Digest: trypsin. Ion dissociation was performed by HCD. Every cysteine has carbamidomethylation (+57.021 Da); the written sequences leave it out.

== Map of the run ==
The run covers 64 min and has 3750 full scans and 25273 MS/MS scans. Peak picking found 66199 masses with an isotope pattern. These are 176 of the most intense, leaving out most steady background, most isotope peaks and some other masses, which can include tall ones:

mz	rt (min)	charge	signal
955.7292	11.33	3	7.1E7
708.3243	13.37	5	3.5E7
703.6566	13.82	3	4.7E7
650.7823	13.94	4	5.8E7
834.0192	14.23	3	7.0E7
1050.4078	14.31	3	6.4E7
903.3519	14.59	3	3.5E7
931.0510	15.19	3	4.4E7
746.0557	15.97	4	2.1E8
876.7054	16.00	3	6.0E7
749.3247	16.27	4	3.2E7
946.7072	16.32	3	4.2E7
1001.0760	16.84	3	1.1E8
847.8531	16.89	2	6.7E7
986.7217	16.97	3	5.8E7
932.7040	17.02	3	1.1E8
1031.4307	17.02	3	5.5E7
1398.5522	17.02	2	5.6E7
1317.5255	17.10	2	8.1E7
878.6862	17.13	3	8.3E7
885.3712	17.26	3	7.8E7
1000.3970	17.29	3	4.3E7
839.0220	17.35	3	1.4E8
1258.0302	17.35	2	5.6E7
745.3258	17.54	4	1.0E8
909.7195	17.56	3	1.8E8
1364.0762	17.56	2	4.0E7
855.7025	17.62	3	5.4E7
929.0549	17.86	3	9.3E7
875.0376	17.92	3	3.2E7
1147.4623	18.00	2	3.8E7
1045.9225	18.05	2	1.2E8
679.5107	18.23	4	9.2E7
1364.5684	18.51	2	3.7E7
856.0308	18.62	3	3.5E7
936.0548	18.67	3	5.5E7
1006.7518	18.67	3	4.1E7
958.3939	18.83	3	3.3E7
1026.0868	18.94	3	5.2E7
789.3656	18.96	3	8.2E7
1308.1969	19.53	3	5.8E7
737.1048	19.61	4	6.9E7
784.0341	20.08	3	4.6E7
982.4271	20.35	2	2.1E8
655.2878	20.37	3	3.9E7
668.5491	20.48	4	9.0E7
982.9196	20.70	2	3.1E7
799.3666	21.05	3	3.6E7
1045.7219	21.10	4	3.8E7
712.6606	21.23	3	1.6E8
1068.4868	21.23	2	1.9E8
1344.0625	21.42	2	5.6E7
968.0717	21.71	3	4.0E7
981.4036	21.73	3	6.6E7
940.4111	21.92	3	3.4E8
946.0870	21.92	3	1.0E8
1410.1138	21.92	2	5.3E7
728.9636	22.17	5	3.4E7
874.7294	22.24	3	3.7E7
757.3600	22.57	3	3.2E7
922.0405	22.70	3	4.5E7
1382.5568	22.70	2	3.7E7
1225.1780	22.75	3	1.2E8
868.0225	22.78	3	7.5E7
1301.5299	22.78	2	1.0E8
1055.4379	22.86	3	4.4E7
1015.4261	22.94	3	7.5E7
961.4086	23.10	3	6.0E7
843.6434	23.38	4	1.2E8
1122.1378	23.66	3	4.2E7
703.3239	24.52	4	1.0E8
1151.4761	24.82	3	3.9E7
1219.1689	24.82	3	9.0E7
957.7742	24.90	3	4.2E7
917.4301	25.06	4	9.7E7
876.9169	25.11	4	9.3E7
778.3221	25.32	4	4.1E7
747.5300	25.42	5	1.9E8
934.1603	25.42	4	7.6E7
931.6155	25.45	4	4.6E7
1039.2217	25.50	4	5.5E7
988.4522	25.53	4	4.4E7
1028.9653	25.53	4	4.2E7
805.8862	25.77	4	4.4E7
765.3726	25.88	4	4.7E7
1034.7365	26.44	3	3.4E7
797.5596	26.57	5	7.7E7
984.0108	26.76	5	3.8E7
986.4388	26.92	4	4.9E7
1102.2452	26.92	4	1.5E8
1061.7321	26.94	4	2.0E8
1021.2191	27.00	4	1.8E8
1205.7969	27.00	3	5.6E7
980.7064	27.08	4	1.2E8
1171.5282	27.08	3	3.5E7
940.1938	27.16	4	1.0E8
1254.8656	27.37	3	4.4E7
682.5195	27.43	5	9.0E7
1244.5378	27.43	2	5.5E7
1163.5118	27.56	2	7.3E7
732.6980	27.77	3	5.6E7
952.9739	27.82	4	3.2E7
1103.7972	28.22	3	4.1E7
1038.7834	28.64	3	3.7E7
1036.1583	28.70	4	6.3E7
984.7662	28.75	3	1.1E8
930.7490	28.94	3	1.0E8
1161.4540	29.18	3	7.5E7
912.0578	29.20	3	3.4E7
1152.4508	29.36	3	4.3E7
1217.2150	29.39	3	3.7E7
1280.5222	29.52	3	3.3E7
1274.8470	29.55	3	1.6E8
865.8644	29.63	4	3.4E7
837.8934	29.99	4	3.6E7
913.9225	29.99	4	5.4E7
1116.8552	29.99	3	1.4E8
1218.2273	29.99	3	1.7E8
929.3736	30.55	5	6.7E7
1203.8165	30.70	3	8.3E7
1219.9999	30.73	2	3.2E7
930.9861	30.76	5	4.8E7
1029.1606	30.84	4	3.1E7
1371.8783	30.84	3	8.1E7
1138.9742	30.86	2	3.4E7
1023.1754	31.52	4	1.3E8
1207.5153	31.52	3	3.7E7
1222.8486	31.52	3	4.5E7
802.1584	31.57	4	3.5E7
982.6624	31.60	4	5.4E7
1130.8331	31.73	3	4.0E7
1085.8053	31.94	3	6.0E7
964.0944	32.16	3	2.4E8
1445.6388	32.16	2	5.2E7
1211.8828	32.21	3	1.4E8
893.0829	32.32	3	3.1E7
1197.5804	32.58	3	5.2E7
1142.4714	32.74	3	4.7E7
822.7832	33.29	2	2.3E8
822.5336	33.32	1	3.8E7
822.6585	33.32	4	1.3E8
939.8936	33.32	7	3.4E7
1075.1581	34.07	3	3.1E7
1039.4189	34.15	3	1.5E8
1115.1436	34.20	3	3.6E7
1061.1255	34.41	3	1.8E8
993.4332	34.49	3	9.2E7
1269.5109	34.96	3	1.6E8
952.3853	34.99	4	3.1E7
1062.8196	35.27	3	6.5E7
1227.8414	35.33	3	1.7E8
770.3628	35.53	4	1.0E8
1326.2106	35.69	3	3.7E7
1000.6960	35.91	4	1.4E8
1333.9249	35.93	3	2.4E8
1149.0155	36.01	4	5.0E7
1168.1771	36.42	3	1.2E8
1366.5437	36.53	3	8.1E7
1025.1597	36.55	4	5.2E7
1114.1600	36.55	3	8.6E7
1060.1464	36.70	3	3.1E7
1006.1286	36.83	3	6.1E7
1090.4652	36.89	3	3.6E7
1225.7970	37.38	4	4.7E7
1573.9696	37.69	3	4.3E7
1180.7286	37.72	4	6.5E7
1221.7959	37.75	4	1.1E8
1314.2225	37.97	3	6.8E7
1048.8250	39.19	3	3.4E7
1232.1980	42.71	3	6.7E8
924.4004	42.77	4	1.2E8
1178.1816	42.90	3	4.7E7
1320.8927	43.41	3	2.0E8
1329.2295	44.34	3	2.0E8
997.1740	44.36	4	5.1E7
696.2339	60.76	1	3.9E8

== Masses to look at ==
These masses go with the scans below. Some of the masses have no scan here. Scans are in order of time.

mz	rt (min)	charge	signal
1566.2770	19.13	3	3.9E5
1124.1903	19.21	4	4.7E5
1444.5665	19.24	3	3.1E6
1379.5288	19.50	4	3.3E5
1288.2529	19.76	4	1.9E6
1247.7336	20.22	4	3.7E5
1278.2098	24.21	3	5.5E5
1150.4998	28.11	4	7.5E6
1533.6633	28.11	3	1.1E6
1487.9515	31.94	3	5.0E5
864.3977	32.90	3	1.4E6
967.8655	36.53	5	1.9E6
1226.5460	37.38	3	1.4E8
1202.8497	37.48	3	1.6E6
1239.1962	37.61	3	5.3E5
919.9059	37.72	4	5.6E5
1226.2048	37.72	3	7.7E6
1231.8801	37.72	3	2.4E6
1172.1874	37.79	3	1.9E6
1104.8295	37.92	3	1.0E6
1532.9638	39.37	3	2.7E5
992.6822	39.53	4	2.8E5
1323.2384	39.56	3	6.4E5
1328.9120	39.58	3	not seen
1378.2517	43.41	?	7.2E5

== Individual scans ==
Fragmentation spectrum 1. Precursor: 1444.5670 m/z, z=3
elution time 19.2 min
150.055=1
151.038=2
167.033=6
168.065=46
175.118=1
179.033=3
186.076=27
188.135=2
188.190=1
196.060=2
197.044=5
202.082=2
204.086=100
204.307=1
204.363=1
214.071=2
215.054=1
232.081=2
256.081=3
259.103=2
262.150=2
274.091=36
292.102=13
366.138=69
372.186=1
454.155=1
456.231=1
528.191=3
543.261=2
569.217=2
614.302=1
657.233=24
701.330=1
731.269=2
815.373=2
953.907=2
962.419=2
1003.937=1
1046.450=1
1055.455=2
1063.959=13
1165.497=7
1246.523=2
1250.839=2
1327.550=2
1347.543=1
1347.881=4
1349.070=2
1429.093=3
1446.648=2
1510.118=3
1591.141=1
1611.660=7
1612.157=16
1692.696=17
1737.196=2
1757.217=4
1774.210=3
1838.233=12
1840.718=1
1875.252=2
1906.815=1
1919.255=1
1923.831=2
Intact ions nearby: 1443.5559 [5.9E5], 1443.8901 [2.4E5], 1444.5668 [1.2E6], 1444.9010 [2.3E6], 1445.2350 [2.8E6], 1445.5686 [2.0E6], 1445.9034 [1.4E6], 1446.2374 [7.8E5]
Candidates:
1. NSGLYTCQAN[Glycan:HexNAc5Hex5NeuAc2]NSASGHSR (90%)
Fragment assignments:
m/z 175.12: y(1)
m/z 262.15: y(2)
m/z 456.23: y(4)
m/z 543.26: y(5)
m/z 614.30: y(6)
m/z 701.33: y(7)
m/z 815.37: y(8)
m/z 202.08: b(2)
m/z 259.10: b(3)
m/z 372.19: b(4)
m/z 168.07: HexNAc-2H2O oxonium
m/z 186.08: HexNAc-H2O oxonium
m/z 204.09: HexNAc oxonium
m/z 274.09: NeuAc-H2O oxonium
m/z 292.10: NeuAc oxonium
m/z 366.14: HexHexNAc oxonium
m/z 528.19: Hex2HexNAc oxonium
m/z 657.23: HexHexNAcNeuAc oxonium
m/z 962.42: Y0^2+
m/z 1063.96: Y1^2+
m/z 1165.50: Y2^2+
m/z 1246.52: Y3^2+
m/z 1327.55: Y4^2+
m/z 1923.83: Y0

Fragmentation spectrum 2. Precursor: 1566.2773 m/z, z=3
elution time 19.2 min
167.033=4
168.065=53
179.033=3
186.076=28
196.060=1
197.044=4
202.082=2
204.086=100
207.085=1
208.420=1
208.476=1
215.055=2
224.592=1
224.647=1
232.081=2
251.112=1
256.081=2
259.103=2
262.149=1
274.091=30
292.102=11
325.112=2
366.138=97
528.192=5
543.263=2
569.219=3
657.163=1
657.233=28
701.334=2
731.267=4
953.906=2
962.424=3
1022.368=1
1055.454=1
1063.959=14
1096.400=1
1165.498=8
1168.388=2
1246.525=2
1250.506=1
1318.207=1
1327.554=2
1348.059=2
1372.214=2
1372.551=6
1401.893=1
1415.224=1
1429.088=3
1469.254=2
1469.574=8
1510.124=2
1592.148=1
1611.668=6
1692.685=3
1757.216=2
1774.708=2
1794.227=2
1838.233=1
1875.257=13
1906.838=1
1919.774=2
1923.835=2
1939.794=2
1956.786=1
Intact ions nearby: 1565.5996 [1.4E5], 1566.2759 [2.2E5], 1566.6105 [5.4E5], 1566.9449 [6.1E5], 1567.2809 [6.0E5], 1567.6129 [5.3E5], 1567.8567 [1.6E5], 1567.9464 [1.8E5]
Candidates:
1. NSGLYTCQAN[Glycan:HexNAc6Hex6NeuAc2]NSASGHSR (90%)
Fragment assignments:
m/z 262.15: y(2)
m/z 543.26: y(5)
m/z 701.33: y(7)
m/z 202.08: b(2)
m/z 259.10: b(3)
m/z 168.07: HexNAc-2H2O oxonium
m/z 186.08: HexNAc-H2O oxonium
m/z 204.09: HexNAc oxonium
m/z 274.09: NeuAc-H2O oxonium
m/z 292.10: NeuAc oxonium
m/z 366.14: HexHexNAc oxonium
m/z 528.19: Hex2HexNAc oxonium
m/z 657.23: HexHexNAcNeuAc oxonium
m/z 962.42: Y0^2+
m/z 1063.96: Y1^2+
m/z 1165.50: Y2^2+
m/z 1246.53: Y3^2+
m/z 1327.55: Y4^2+
m/z 1923.84: Y0

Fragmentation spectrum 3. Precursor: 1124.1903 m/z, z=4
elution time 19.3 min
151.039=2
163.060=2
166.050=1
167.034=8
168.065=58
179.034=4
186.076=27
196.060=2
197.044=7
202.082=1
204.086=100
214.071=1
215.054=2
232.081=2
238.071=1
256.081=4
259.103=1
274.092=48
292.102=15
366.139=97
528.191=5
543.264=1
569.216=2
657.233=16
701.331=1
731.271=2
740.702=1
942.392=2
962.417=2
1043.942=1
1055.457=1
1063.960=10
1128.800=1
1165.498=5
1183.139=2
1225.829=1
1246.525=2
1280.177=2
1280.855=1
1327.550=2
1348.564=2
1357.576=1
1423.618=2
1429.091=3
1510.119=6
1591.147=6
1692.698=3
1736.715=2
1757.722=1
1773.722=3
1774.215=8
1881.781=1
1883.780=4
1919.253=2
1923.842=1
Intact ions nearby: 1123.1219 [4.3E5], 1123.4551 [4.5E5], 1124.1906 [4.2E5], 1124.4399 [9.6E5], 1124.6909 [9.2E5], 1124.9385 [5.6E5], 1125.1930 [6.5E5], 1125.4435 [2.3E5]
Candidates:
1. NSGLYTCQAN[Glycan:HexNAc5Hex6NeuAc2]NSASGHSR (90%)
Fragment assignments:
m/z 543.26: y(5)
m/z 701.33: y(7)
m/z 202.08: b(2)
m/z 259.10: b(3)
m/z 168.07: HexNAc-2H2O oxonium
m/z 186.08: HexNAc-H2O oxonium
m/z 204.09: HexNAc oxonium
m/z 274.09: NeuAc-H2O oxonium
m/z 292.10: NeuAc oxonium
m/z 366.14: HexHexNAc oxonium
m/z 528.19: Hex2HexNAc oxonium
m/z 657.23: HexHexNAcNeuAc oxonium
m/z 962.42: Y0^2+
m/z 1063.96: Y1^2+
m/z 1165.50: Y2^2+
m/z 1246.53: Y3^2+
m/z 1327.55: Y4^2+
m/z 1923.84: Y0

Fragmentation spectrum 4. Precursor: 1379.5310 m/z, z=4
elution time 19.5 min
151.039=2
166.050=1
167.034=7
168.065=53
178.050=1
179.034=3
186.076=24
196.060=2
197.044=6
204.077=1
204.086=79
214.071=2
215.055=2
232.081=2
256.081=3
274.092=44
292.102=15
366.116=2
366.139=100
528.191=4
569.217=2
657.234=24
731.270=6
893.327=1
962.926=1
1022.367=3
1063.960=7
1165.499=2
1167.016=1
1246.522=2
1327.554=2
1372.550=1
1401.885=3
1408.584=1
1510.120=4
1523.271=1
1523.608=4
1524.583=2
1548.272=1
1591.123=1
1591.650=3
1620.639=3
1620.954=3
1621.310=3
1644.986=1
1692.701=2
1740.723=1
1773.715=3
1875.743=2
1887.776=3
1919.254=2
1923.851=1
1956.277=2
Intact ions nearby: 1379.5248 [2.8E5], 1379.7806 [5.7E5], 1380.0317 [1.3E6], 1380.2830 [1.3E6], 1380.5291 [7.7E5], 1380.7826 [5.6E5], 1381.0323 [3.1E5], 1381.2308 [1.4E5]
Candidates: not identified

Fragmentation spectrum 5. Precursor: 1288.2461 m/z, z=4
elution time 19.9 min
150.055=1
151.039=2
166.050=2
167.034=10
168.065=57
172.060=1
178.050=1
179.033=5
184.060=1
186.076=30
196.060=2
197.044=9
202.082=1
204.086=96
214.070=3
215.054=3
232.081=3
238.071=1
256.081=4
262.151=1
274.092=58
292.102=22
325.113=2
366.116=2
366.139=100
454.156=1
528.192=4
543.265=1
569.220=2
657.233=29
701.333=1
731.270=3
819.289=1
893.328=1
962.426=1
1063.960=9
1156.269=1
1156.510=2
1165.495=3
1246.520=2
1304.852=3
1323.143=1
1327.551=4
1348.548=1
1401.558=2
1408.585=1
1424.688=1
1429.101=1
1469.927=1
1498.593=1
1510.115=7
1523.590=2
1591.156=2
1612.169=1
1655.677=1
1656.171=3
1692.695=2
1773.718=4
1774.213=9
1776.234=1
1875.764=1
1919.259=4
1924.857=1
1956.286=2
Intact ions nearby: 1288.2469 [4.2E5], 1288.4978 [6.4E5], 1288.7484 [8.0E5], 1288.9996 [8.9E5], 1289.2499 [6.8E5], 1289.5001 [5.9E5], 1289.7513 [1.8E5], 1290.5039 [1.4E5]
Candidates:
1. NSGLYTCQAN[Glycan:HexNAc6Hex7NeuAc3]NSASGHSR (90%)
Fragment assignments:
m/z 262.15: y(2)
m/z 543.27: y(5)
m/z 701.33: y(7)
m/z 202.08: b(2)
m/z 168.07: HexNAc-2H2O oxonium
m/z 186.08: HexNAc-H2O oxonium
m/z 204.09: HexNAc oxonium
m/z 274.09: NeuAc-H2O oxonium
m/z 292.10: NeuAc oxonium
m/z 366.14: HexHexNAc oxonium
m/z 528.19: Hex2HexNAc oxonium
m/z 657.23: HexHexNAcNeuAc oxonium
m/z 962.43: Y0^2+
m/z 1063.96: Y1^2+
m/z 1165.50: Y2^2+
m/z 1246.52: Y3^2+
m/z 1327.55: Y4^2+
m/z 1408.59: Y5^2+

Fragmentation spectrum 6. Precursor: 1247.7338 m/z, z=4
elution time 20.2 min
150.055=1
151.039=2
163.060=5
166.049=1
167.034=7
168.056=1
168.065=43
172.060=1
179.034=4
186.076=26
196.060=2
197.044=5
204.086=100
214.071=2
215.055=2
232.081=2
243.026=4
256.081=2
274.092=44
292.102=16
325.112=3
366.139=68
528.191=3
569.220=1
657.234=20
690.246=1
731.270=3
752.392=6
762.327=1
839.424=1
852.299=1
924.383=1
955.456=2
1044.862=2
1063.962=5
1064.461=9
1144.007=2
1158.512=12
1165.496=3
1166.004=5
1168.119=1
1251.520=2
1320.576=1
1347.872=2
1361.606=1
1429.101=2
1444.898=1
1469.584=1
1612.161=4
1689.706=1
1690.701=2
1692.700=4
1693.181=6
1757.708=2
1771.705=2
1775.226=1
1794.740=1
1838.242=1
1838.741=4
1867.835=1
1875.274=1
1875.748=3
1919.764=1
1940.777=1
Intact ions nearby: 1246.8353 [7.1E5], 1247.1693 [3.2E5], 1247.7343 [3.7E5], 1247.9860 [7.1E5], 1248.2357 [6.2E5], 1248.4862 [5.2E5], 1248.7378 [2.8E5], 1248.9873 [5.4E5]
Candidates: not identified

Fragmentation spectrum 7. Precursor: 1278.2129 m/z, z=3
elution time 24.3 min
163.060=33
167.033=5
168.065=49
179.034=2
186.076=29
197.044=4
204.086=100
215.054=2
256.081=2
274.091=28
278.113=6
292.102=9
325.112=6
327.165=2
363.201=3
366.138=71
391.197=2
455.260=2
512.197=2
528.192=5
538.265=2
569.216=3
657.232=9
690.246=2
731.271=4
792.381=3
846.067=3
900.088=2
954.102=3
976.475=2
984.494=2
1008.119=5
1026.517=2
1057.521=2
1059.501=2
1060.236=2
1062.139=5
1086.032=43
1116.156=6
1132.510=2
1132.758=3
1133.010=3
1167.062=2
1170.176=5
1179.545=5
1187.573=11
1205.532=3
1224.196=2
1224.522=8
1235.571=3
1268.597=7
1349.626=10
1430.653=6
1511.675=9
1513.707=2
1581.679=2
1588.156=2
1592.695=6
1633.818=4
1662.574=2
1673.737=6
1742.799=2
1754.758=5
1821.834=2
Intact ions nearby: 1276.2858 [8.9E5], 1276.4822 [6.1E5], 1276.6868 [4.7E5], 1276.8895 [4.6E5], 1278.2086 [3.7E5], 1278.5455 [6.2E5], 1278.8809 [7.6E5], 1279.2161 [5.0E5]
Candidates:
1. GGYIFPTQKPNTTTEASR carrying about 1865 Da of N-glycan of unsettled composition (90%)
Fragment assignments:
m/z 976.48: y(9)
m/z 278.11: b(3)
m/z 391.20: b(4)
m/z 538.27: b(5)
m/z 363.20: a(4)
m/z 168.07: HexNAc-2H2O oxonium
m/z 186.08: HexNAc-H2O oxonium
m/z 204.09: HexNAc oxonium
m/z 366.14: HexHexNAc oxonium
m/z 528.19: Hex2HexNAc oxonium
m/z 846.07: Y3^3+
m/z 900.09: Y4^3+
m/z 954.10: Y5^3+
m/z 984.49: Y0^2+
m/z 1086.03: Y1^2+
m/z 1187.57: Y2^2+
m/z 1268.60: Y3^2+
m/z 1349.63: Y4^2+
m/z 1430.65: Y5^2+
m/z 327.17: internal PTQ
m/z 455.26: internal PTQK

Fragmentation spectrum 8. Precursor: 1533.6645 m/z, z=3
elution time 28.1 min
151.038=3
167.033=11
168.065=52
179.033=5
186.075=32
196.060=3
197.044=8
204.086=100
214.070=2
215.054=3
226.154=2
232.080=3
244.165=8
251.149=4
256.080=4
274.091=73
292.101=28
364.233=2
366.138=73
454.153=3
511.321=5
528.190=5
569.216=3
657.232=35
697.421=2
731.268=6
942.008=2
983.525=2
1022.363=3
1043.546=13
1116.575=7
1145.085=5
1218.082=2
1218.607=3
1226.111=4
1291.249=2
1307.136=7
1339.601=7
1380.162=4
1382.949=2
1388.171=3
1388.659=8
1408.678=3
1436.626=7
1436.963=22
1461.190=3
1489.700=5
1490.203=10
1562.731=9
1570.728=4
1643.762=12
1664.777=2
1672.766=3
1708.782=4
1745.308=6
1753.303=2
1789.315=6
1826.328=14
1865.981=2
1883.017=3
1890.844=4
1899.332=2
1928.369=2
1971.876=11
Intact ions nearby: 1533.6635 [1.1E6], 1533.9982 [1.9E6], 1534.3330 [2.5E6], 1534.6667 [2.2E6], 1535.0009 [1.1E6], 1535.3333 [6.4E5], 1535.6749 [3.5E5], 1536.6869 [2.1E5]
Candidates:
1. LHINHNN[Glycan:HexNAc5Hex6Fuc1NeuAc2]LTESVGPLPK (90%)
Fragment assignments:
m/z 244.17: y(2)
m/z 511.32: y(5)
m/z 697.42: y(7)
m/z 251.15: b(2)
m/z 364.23: b(3)
m/z 226.15: y(2)-H2O
m/z 168.07: HexNAc-2H2O oxonium
m/z 186.08: HexNAc-H2O oxonium
m/z 204.09: HexNAc oxonium
m/z 274.09: NeuAc-H2O oxonium
m/z 292.10: NeuAc oxonium
m/z 366.14: HexHexNAc oxonium
m/z 528.19: Hex2HexNAc oxonium
m/z 657.23: HexHexNAcNeuAc oxonium
m/z 942.01: Y0^2+
m/z 1043.55: Y1^2+
m/z 1116.58: Y1+Fuc^2+
m/z 1145.09: Y2^2+
m/z 1226.11: Y3^2+
m/z 1307.14: Y4^2+
m/z 1388.17: Y5^2+
m/z 1883.02: Y0

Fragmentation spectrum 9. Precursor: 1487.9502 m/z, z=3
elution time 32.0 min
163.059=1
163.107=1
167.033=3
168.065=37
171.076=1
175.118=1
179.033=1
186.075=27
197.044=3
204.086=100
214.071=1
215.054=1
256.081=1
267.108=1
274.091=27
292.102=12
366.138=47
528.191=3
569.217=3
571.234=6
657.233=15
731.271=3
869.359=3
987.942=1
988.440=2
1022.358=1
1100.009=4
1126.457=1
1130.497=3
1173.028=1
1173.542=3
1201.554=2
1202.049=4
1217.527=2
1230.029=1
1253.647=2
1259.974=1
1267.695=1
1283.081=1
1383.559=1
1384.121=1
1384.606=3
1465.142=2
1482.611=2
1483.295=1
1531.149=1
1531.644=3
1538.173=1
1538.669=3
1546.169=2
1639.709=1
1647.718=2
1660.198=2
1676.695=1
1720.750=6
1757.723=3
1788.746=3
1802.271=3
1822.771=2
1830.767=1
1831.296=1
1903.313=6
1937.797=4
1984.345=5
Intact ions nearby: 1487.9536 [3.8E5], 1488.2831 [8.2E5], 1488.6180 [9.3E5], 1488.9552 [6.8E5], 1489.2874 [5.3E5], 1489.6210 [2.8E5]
Candidates:
1. HEN[Glycan:HexNAc6Hex5Fuc1NeuAc1]TSSSPIQYEFSLTR (90%)
Fragment assignments:
m/z 175.12: y(1)
m/z 1253.65: y(10)
m/z 267.11: b(2)
m/z 1720.75: b(15)
m/z 168.07: HexNAc-2H2O oxonium
m/z 186.08: HexNAc-H2O oxonium
m/z 204.09: HexNAc oxonium
m/z 274.09: NeuAc-H2O oxonium
m/z 292.10: NeuAc oxonium
m/z 366.14: HexHexNAc oxonium
m/z 528.19: Hex2HexNAc oxonium
m/z 657.23: HexHexNAcNeuAc oxonium
m/z 1100.01: Y1^2+
m/z 1173.03: Y1+Fuc^2+
m/z 1201.55: Y2^2+
m/z 1202.05: Y2^2+ 13C

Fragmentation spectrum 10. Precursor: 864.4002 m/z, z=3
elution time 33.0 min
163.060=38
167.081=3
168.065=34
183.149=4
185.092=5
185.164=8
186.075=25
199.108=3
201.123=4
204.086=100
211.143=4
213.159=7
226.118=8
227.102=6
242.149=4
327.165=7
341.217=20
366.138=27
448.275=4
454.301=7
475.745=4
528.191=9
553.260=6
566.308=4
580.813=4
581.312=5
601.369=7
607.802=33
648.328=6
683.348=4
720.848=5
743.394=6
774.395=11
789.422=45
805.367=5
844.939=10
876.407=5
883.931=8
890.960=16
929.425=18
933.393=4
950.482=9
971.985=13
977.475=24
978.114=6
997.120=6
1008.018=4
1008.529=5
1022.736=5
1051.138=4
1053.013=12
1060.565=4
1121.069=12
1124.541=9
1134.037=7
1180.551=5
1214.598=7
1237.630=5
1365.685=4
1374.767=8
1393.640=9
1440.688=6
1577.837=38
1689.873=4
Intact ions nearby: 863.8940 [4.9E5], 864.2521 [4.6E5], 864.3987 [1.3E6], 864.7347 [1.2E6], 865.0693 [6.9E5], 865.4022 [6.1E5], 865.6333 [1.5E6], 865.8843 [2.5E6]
Candidates:
1. LVQLFPN[Glycan:HexNAc2Hex5]DTSLK (90%)
Fragment assignments:
m/z 448.28: y(4)
m/z 774.40: y(7)
m/z 213.16: b(2)
m/z 341.22: b(3)
m/z 454.30: b(4)
m/z 601.37: b(5)
m/z 185.16: a(2)
m/z 168.07: HexNAc-2H2O oxonium
m/z 186.08: HexNAc-H2O oxonium
m/z 204.09: HexNAc oxonium
m/z 366.14: HexHexNAc oxonium
m/z 528.19: Hex2HexNAc oxonium
m/z 648.33: Y3^3+
m/z 789.42: Y1^2+
m/z 890.96: Y2^2+
m/z 971.99: Y3^2+
m/z 1053.01: Y4^2+
m/z 1134.04: Y5^2+
m/z 1374.77: Y0
m/z 1577.84: Y1
m/z 201.12: internal SL
m/z 242.15: internal QL

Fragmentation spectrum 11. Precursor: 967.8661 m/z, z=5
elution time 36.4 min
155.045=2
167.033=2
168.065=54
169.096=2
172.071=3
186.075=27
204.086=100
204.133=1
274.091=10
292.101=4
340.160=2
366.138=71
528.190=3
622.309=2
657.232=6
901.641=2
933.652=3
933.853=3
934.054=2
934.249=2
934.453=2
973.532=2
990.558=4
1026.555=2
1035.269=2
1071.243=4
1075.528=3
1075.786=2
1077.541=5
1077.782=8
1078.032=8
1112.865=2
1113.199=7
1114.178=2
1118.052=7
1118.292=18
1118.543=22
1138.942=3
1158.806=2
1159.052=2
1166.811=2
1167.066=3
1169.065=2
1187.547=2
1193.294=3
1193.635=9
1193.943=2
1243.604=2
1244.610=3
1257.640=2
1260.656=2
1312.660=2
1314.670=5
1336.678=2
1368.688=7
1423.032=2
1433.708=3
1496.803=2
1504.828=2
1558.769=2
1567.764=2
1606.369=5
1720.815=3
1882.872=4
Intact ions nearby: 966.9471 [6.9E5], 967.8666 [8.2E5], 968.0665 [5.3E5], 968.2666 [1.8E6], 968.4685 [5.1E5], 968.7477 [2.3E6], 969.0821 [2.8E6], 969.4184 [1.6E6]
Candidates: no confident match

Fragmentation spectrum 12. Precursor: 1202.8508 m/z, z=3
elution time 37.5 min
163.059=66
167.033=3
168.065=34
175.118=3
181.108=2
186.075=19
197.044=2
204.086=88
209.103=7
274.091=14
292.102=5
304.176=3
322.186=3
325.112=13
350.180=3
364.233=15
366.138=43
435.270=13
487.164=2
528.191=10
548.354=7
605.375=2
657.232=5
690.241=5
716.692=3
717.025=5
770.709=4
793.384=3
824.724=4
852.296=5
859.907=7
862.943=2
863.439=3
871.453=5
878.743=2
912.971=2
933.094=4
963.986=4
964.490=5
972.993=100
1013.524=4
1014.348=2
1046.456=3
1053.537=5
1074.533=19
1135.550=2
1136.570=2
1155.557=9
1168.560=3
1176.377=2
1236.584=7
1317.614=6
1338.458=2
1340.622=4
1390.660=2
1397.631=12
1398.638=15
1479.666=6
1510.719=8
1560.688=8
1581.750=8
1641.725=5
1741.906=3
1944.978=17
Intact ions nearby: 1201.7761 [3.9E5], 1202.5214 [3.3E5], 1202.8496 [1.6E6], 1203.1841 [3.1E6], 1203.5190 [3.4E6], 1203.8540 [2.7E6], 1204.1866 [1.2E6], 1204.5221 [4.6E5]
Candidates:
1. LLHALGGDDFLGMLNR carrying about 1865 Da of N-glycan of unsettled composition (90%)
Fragment assignments:
m/z 175.12: y(1)
m/z 364.23: b(3)
m/z 435.27: b(4)
m/z 548.35: b(5)
m/z 605.38: b(6)
m/z 168.07: HexNAc-2H2O oxonium
m/z 186.08: HexNAc-H2O oxonium
m/z 204.09: HexNAc oxonium
m/z 366.14: HexHexNAc oxonium
m/z 528.19: Hex2HexNAc oxonium
m/z 716.69: Y2^3+
m/z 770.71: Y3^3+
m/z 824.72: Y4^3+
m/z 871.45: Y0^2+
m/z 878.74: Y5^3+
m/z 972.99: Y1^2+
m/z 1074.53: Y2^2+
m/z 1155.56: Y3^2+
m/z 1236.58: Y4^2+
m/z 1317.61: Y5^2+
m/z 1741.91: Y0
m/z 1944.98: Y1
m/z 181.11: internal HA-CO
m/z 209.10: internal HA
m/z 322.19: internal LHA
m/z 717.03: Y2^3+ 13C

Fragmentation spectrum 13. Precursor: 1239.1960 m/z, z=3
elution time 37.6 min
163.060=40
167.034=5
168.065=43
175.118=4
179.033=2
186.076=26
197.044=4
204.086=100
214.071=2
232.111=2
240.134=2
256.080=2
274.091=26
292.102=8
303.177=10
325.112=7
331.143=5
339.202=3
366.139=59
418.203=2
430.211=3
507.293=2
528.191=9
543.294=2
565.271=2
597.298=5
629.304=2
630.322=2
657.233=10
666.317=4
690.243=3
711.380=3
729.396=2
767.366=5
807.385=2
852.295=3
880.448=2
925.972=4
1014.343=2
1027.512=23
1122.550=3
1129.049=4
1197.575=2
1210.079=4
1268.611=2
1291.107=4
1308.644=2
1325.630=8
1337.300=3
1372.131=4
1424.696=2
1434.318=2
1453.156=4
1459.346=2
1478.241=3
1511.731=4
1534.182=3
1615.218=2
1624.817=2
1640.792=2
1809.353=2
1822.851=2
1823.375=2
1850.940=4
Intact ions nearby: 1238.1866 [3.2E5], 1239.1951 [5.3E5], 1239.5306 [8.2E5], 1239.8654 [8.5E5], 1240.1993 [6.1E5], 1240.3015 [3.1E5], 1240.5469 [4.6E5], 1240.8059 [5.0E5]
Candidates:
1. GLCVLSVGANLTTFDGAR carrying about 1865 Da of N-glycan of unsettled composition (90%)
Fragment assignments:
m/z 175.12: y(1)
m/z 303.18: y(3)
m/z 418.20: y(4)
m/z 565.27: y(5)
m/z 666.32: y(6)
m/z 767.37: y(7)
m/z 880.45: y(8)
m/z 1122.55: y(11)
m/z 1308.64: y(13)
m/z 331.14: b(3)
m/z 430.21: b(4)
m/z 543.29: b(5)
m/z 630.32: b(6)
m/z 729.40: b(7)
m/z 168.07: HexNAc-2H2O oxonium
m/z 186.08: HexNAc-H2O oxonium
m/z 204.09: HexNAc oxonium
m/z 366.14: HexHexNAc oxonium
m/z 528.19: Hex2HexNAc oxonium
m/z 925.97: Y0^2+
m/z 1027.51: Y1^2+
m/z 1129.05: Y2^2+
m/z 1210.08: Y3^2+
m/z 1291.11: Y4^2+
m/z 1372.13: Y5^2+
m/z 1850.94: Y0

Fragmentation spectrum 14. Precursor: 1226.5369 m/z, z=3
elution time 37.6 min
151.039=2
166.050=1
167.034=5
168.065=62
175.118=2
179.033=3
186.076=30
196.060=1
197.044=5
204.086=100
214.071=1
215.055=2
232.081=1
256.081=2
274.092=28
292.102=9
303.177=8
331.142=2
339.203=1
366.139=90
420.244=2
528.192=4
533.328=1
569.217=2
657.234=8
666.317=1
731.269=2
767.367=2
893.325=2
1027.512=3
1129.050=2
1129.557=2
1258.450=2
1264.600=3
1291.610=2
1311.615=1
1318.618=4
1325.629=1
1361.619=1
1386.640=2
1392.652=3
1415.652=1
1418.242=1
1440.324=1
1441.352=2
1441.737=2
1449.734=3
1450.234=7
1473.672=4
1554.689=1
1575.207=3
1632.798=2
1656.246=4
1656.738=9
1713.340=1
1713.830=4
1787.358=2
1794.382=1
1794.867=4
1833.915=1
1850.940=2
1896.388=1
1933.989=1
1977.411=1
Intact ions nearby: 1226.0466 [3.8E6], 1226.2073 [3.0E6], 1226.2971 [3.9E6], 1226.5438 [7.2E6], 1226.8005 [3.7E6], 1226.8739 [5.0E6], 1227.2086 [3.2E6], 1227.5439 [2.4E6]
Candidates:
1. GLCVLSVGANLTTFDGAR with an N-glycan of about 1826 Da, composition not settled, taking the precursor as the M+1 isotope peak (90%)
Fragment assignments:
m/z 175.12: y(1)
m/z 303.18: y(3)
m/z 666.32: y(6)
m/z 767.37: y(7)
m/z 331.14: b(3)
m/z 168.07: HexNAc-2H2O oxonium
m/z 186.08: HexNAc-H2O oxonium
m/z 204.09: HexNAc oxonium
m/z 366.14: HexHexNAc oxonium
m/z 528.19: Hex2HexNAc oxonium
m/z 1027.51: Y1^2+
m/z 1129.05: Y2^2+
m/z 1850.94: Y0
m/z 1129.56: Y2^2+ 13C

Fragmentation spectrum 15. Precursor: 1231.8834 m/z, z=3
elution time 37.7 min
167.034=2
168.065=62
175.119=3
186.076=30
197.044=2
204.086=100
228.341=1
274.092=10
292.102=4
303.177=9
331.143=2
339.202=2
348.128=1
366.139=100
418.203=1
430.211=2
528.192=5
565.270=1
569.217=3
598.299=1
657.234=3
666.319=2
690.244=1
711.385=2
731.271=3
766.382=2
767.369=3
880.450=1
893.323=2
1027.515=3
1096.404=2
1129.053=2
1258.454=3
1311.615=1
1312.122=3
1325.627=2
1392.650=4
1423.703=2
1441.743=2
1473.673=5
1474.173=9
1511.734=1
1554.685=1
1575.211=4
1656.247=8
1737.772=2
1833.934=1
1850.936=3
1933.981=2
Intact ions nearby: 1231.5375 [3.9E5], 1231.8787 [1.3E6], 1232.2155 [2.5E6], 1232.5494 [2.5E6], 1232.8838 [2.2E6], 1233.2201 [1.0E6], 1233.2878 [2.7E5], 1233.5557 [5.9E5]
Candidates:
1. GLCVLSVGANLTTFDGAR plus an N-glycan near 1841 Da; its composition is open, taking the precursor as the M+2 isotope peak (90%)
Fragment assignments:
m/z 175.12: y(1)
m/z 303.18: y(3)
m/z 418.20: y(4)
m/z 565.27: y(5)
m/z 666.32: y(6)
m/z 767.37: y(7)
m/z 880.45: y(8)
m/z 331.14: b(3)
m/z 430.21: b(4)
m/z 168.07: HexNAc-2H2O oxonium
m/z 186.08: HexNAc-H2O oxonium
m/z 204.09: HexNAc oxonium
m/z 274.09: NeuAc-H2O oxonium
m/z 292.10: NeuAc oxonium
m/z 366.14: HexHexNAc oxonium
m/z 528.19: Hex2HexNAc oxonium
m/z 657.23: HexHexNAcNeuAc oxonium
m/z 1027.52: Y1^2+
m/z 1129.05: Y2^2+
m/z 1850.94: Y0

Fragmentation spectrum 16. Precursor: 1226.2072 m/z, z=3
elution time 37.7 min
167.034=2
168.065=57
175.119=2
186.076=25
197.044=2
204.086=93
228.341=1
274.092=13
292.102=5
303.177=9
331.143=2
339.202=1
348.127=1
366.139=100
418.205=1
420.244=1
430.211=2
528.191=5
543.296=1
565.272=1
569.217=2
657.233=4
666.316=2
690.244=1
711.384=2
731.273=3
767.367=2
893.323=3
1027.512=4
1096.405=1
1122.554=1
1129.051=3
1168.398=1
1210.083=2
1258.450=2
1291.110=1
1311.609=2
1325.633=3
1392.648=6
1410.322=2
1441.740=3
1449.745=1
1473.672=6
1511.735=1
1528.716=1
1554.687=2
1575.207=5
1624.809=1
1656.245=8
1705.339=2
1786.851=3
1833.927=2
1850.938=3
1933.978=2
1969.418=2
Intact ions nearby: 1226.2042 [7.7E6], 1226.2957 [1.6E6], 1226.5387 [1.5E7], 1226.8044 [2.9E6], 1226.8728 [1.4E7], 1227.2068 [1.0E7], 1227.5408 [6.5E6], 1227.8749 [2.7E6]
Candidates:
1. GLCVLSVGANLTTFDGAR carrying about 1826 Da of N-glycan of unsettled composition (90%)
Fragment assignments:
m/z 175.12: y(1)
m/z 303.18: y(3)
m/z 418.21: y(4)
m/z 565.27: y(5)
m/z 666.32: y(6)
m/z 767.37: y(7)
m/z 1122.55: y(11)
m/z 331.14: b(3)
m/z 430.21: b(4)
m/z 543.30: b(5)
m/z 168.07: HexNAc-2H2O oxonium
m/z 186.08: HexNAc-H2O oxonium
m/z 204.09: HexNAc oxonium
m/z 366.14: HexHexNAc oxonium
m/z 528.19: Hex2HexNAc oxonium
m/z 1027.51: Y1^2+
m/z 1129.05: Y2^2+
m/z 1210.08: Y3^2+
m/z 1291.11: Y4^2+
m/z 1850.94: Y0

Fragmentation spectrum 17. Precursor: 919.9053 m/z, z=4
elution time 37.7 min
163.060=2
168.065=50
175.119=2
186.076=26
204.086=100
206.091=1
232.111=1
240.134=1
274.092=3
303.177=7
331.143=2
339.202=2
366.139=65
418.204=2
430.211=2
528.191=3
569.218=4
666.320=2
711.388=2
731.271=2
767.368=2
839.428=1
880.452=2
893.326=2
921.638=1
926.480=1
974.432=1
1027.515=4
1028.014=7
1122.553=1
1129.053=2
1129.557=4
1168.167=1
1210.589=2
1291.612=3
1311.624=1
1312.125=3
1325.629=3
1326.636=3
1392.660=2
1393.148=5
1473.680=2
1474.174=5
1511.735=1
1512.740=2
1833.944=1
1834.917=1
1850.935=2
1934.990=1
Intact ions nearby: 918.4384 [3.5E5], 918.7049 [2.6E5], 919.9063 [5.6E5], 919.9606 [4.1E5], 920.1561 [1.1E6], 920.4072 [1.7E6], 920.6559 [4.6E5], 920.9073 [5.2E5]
Candidates:
1. GLCVLSVGAN[Glycan:HexNAc5Hex5]LTTFDGAR (90%)
Fragment assignments:
m/z 175.12: y(1)
m/z 303.18: y(3)
m/z 418.20: y(4)
m/z 666.32: y(6)
m/z 767.37: y(7)
m/z 880.45: y(8)
m/z 1122.55: y(11)
m/z 331.14: b(3)
m/z 430.21: b(4)
m/z 711.39: b(7)-H2O
m/z 168.07: HexNAc-2H2O oxonium
m/z 186.08: HexNAc-H2O oxonium
m/z 204.09: HexNAc oxonium
m/z 366.14: HexHexNAc oxonium
m/z 528.19: Hex2HexNAc oxonium
m/z 1027.52: Y1^2+
m/z 1129.05: Y2^2+
m/z 1850.94: Y0
m/z 1028.01: Y1^2+ 13C
m/z 1129.56: Y2^2+ 13C

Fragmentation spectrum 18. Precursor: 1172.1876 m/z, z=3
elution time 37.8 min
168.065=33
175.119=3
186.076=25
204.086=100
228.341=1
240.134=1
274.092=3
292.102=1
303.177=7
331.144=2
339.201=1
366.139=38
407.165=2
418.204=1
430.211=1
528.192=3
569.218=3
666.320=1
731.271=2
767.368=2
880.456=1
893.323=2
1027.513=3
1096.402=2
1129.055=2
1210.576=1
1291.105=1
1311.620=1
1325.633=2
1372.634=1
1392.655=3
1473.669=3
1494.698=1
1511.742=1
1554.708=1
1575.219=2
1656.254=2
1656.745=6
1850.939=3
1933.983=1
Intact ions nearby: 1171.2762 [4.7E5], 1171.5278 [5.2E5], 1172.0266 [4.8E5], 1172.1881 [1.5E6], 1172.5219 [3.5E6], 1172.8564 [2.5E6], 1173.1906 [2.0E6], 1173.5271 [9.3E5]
Candidates:
1. GLCVLSVGANLTTFDGAR carrying about 1664 Da of N-glycan of unsettled composition (90%)
Fragment assignments:
m/z 175.12: y(1)
m/z 303.18: y(3)
m/z 418.20: y(4)
m/z 666.32: y(6)
m/z 767.37: y(7)
m/z 880.46: y(8)
m/z 331.14: b(3)
m/z 430.21: b(4)
m/z 168.07: HexNAc-2H2O oxonium
m/z 186.08: HexNAc-H2O oxonium
m/z 204.09: HexNAc oxonium
m/z 366.14: HexHexNAc oxonium
m/z 528.19: Hex2HexNAc oxonium
m/z 1027.51: Y1^2+
m/z 1129.06: Y2^2+
m/z 1291.11: Y4^2+
m/z 1850.94: Y0

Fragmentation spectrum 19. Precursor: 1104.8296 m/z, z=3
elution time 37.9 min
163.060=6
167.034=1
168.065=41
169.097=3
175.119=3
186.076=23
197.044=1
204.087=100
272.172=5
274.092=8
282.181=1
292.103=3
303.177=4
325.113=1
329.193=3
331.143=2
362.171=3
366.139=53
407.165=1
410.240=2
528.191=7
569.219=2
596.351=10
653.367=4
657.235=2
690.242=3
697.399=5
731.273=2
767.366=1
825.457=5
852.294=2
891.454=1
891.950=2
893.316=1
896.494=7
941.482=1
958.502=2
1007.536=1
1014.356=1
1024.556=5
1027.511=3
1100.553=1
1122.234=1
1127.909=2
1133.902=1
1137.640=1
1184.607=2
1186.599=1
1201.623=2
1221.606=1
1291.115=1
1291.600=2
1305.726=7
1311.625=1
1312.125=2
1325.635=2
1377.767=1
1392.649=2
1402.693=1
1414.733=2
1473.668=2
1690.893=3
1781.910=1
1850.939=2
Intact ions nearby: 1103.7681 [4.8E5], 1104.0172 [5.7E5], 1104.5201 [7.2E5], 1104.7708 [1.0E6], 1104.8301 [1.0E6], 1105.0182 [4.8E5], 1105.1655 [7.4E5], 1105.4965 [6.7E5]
Candidates:
1. GLCVLSVGANLTTFDGAR with an N-glycan of about 1461 Da, composition not settled, taking the precursor as the M+1 isotope peak (90%)
Fragment assignments:
m/z 175.12: y(1)
m/z 303.18: y(3)
m/z 767.37: y(7)
m/z 331.14: b(3)
m/z 168.07: HexNAc-2H2O oxonium
m/z 186.08: HexNAc-H2O oxonium
m/z 204.09: HexNAc oxonium
m/z 366.14: HexHexNAc oxonium
m/z 528.19: Hex2HexNAc oxonium
m/z 1027.51: Y1^2+
m/z 1291.12: Y4^2+
m/z 1850.94: Y0

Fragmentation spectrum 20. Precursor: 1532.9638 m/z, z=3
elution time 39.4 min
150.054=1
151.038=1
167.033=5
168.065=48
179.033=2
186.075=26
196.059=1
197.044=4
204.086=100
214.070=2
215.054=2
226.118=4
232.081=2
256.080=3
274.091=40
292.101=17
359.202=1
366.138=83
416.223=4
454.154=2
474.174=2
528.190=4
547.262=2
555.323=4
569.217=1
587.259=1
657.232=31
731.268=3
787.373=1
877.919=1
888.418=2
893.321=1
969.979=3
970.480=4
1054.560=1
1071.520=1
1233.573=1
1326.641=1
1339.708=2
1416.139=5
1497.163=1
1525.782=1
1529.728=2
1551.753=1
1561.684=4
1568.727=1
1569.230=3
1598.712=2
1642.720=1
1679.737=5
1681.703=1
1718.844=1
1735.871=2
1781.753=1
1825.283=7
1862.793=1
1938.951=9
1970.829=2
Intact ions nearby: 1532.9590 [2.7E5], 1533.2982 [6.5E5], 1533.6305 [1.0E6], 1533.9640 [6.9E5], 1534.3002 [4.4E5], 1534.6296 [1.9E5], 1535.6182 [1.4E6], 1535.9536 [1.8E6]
Candidates:
1. ALPQPQN[Glycan:HexNAc5Hex6NeuAc3]VTSLLGCTH (90%)
Fragment assignments:
m/z 474.17: y(4)
m/z 587.26: y(5)
m/z 787.37: y(7)
m/z 888.42: y(8)
m/z 1326.64: y(12)
m/z 1551.75: y(14)
m/z 168.07: HexNAc-2H2O oxonium
m/z 186.08: HexNAc-H2O oxonium
m/z 204.09: HexNAc oxonium
m/z 274.09: NeuAc-H2O oxonium
m/z 292.10: NeuAc oxonium
m/z 366.14: HexHexNAc oxonium
m/z 528.19: Hex2HexNAc oxonium
m/z 657.23: HexHexNAcNeuAc oxonium
m/z 969.98: Y1^2+
m/z 1071.52: Y2^2+
m/z 1233.57: Y4^2+
m/z 1735.87: Y0
m/z 1938.95: Y1
m/z 226.12: internal PQ
m/z 970.48: Y1^2+ 13C

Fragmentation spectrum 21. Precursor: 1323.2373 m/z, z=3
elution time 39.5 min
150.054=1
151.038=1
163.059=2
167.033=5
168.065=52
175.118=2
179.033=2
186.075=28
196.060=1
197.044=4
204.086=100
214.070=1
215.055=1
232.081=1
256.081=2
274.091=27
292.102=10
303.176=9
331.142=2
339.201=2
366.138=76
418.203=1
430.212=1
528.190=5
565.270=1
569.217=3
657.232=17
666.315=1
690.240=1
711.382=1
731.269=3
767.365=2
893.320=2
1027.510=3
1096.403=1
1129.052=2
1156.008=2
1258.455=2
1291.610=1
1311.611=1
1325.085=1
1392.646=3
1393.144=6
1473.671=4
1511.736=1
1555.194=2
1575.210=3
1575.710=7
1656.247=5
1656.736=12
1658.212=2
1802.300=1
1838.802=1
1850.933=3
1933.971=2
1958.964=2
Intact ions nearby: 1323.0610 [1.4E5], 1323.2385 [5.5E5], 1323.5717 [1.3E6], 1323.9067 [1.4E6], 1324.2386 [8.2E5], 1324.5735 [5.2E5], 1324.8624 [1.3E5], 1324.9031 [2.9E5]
Candidates:
1. GLCVLSVGAN[Glycan:HexNAc5Hex5NeuAc1]LTTFDGAR (90%)
Fragment assignments:
m/z 175.12: y(1)
m/z 303.18: y(3)
m/z 418.20: y(4)
m/z 565.27: y(5)
m/z 666.32: y(6)
m/z 767.37: y(7)
m/z 331.14: b(3)
m/z 430.21: b(4)
m/z 168.07: HexNAc-2H2O oxonium
m/z 186.08: HexNAc-H2O oxonium
m/z 204.09: HexNAc oxonium
m/z 274.09: NeuAc-H2O oxonium
m/z 292.10: NeuAc oxonium
m/z 366.14: HexHexNAc oxonium
m/z 528.19: Hex2HexNAc oxonium
m/z 657.23: HexHexNAcNeuAc oxonium
m/z 1027.51: Y1^2+
m/z 1129.05: Y2^2+
m/z 1850.93: Y0

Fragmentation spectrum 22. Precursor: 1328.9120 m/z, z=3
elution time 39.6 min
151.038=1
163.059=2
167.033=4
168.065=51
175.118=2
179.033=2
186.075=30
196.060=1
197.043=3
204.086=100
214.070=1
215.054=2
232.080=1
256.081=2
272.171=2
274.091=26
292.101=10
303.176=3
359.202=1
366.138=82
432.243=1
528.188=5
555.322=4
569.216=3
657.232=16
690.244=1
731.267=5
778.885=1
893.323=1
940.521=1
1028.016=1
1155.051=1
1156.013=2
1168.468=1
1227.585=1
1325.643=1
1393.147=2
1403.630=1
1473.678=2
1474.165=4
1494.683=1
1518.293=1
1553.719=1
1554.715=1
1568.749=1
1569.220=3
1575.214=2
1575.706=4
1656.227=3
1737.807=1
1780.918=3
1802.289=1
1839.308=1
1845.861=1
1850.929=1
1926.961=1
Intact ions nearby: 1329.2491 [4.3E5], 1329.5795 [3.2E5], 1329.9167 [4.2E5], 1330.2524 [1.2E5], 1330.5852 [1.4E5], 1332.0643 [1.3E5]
Candidates: no reliable match

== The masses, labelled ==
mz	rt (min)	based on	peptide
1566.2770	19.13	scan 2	NSGLYTCQAN[Glycan:HexNAc6Hex6NeuAc2]NSASGHSR
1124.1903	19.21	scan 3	NSGLYTCQAN[Glycan:HexNAc5Hex6NeuAc2]NSASGHSR
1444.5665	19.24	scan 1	NSGLYTCQAN[Glycan:HexNAc5Hex5NeuAc2]NSASGHSR
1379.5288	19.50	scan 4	no label
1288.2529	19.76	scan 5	NSGLYTCQAN[Glycan:HexNAc6Hex7NeuAc3]NSASGHSR
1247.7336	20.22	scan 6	no label
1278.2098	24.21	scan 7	GGYIFPTQKPNTTTEASR, glycosylated (about 1865 Da of glycan, composition uncertain)
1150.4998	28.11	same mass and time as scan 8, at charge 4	LHINHNN[Glycan:HexNAc5Hex6Fuc1NeuAc2]LTESVGPLPK
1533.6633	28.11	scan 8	LHINHNN[Glycan:HexNAc5Hex6Fuc1NeuAc2]LTESVGPLPK
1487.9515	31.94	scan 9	HEN[Glycan:HexNAc6Hex5Fuc1NeuAc1]TSSSPIQYEFSLTR
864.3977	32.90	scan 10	LVQLFPN[Glycan:HexNAc2Hex5]DTSLK
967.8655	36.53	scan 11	no label
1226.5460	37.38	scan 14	GLCVLSVGANLTTFDGAR with an N-glycan of about 1826 Da, composition not settled, taking the precursor as the M+1 isotope peak
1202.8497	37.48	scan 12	LLHALGGDDFLGMLNR plus an N-glycan near 1865 Da; its composition is open
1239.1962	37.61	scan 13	GLCVLSVGANLTTFDGAR carrying about 1865 Da of N-glycan of unsettled composition
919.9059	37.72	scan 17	GLCVLSVGAN[Glycan:HexNAc5Hex5]LTTFDGAR
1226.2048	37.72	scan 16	GLCVLSVGANLTTFDGAR plus an N-glycan near 1826 Da; its composition is open
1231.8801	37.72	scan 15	GLCVLSVGANLTTFDGAR plus an N-glycan near 1841 Da; its composition is open, taking the precursor as the M+2 isotope peak
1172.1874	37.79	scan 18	GLCVLSVGANLTTFDGAR plus an N-glycan near 1664 Da; its composition is open
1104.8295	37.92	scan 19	GLCVLSVGANLTTFDGAR, glycosylated (about 1461 Da of glycan, composition uncertain), taking the precursor as the M+1 isotope peak
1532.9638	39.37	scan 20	ALPQPQN[Glycan:HexNAc5Hex6NeuAc3]VTSLLGCTH
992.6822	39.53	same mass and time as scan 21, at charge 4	GLCVLSVGAN[Glycan:HexNAc5Hex5NeuAc1]LTTFDGAR
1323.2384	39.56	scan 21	GLCVLSVGAN[Glycan:HexNAc5Hex5NeuAc1]LTTFDGAR
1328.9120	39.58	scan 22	no label
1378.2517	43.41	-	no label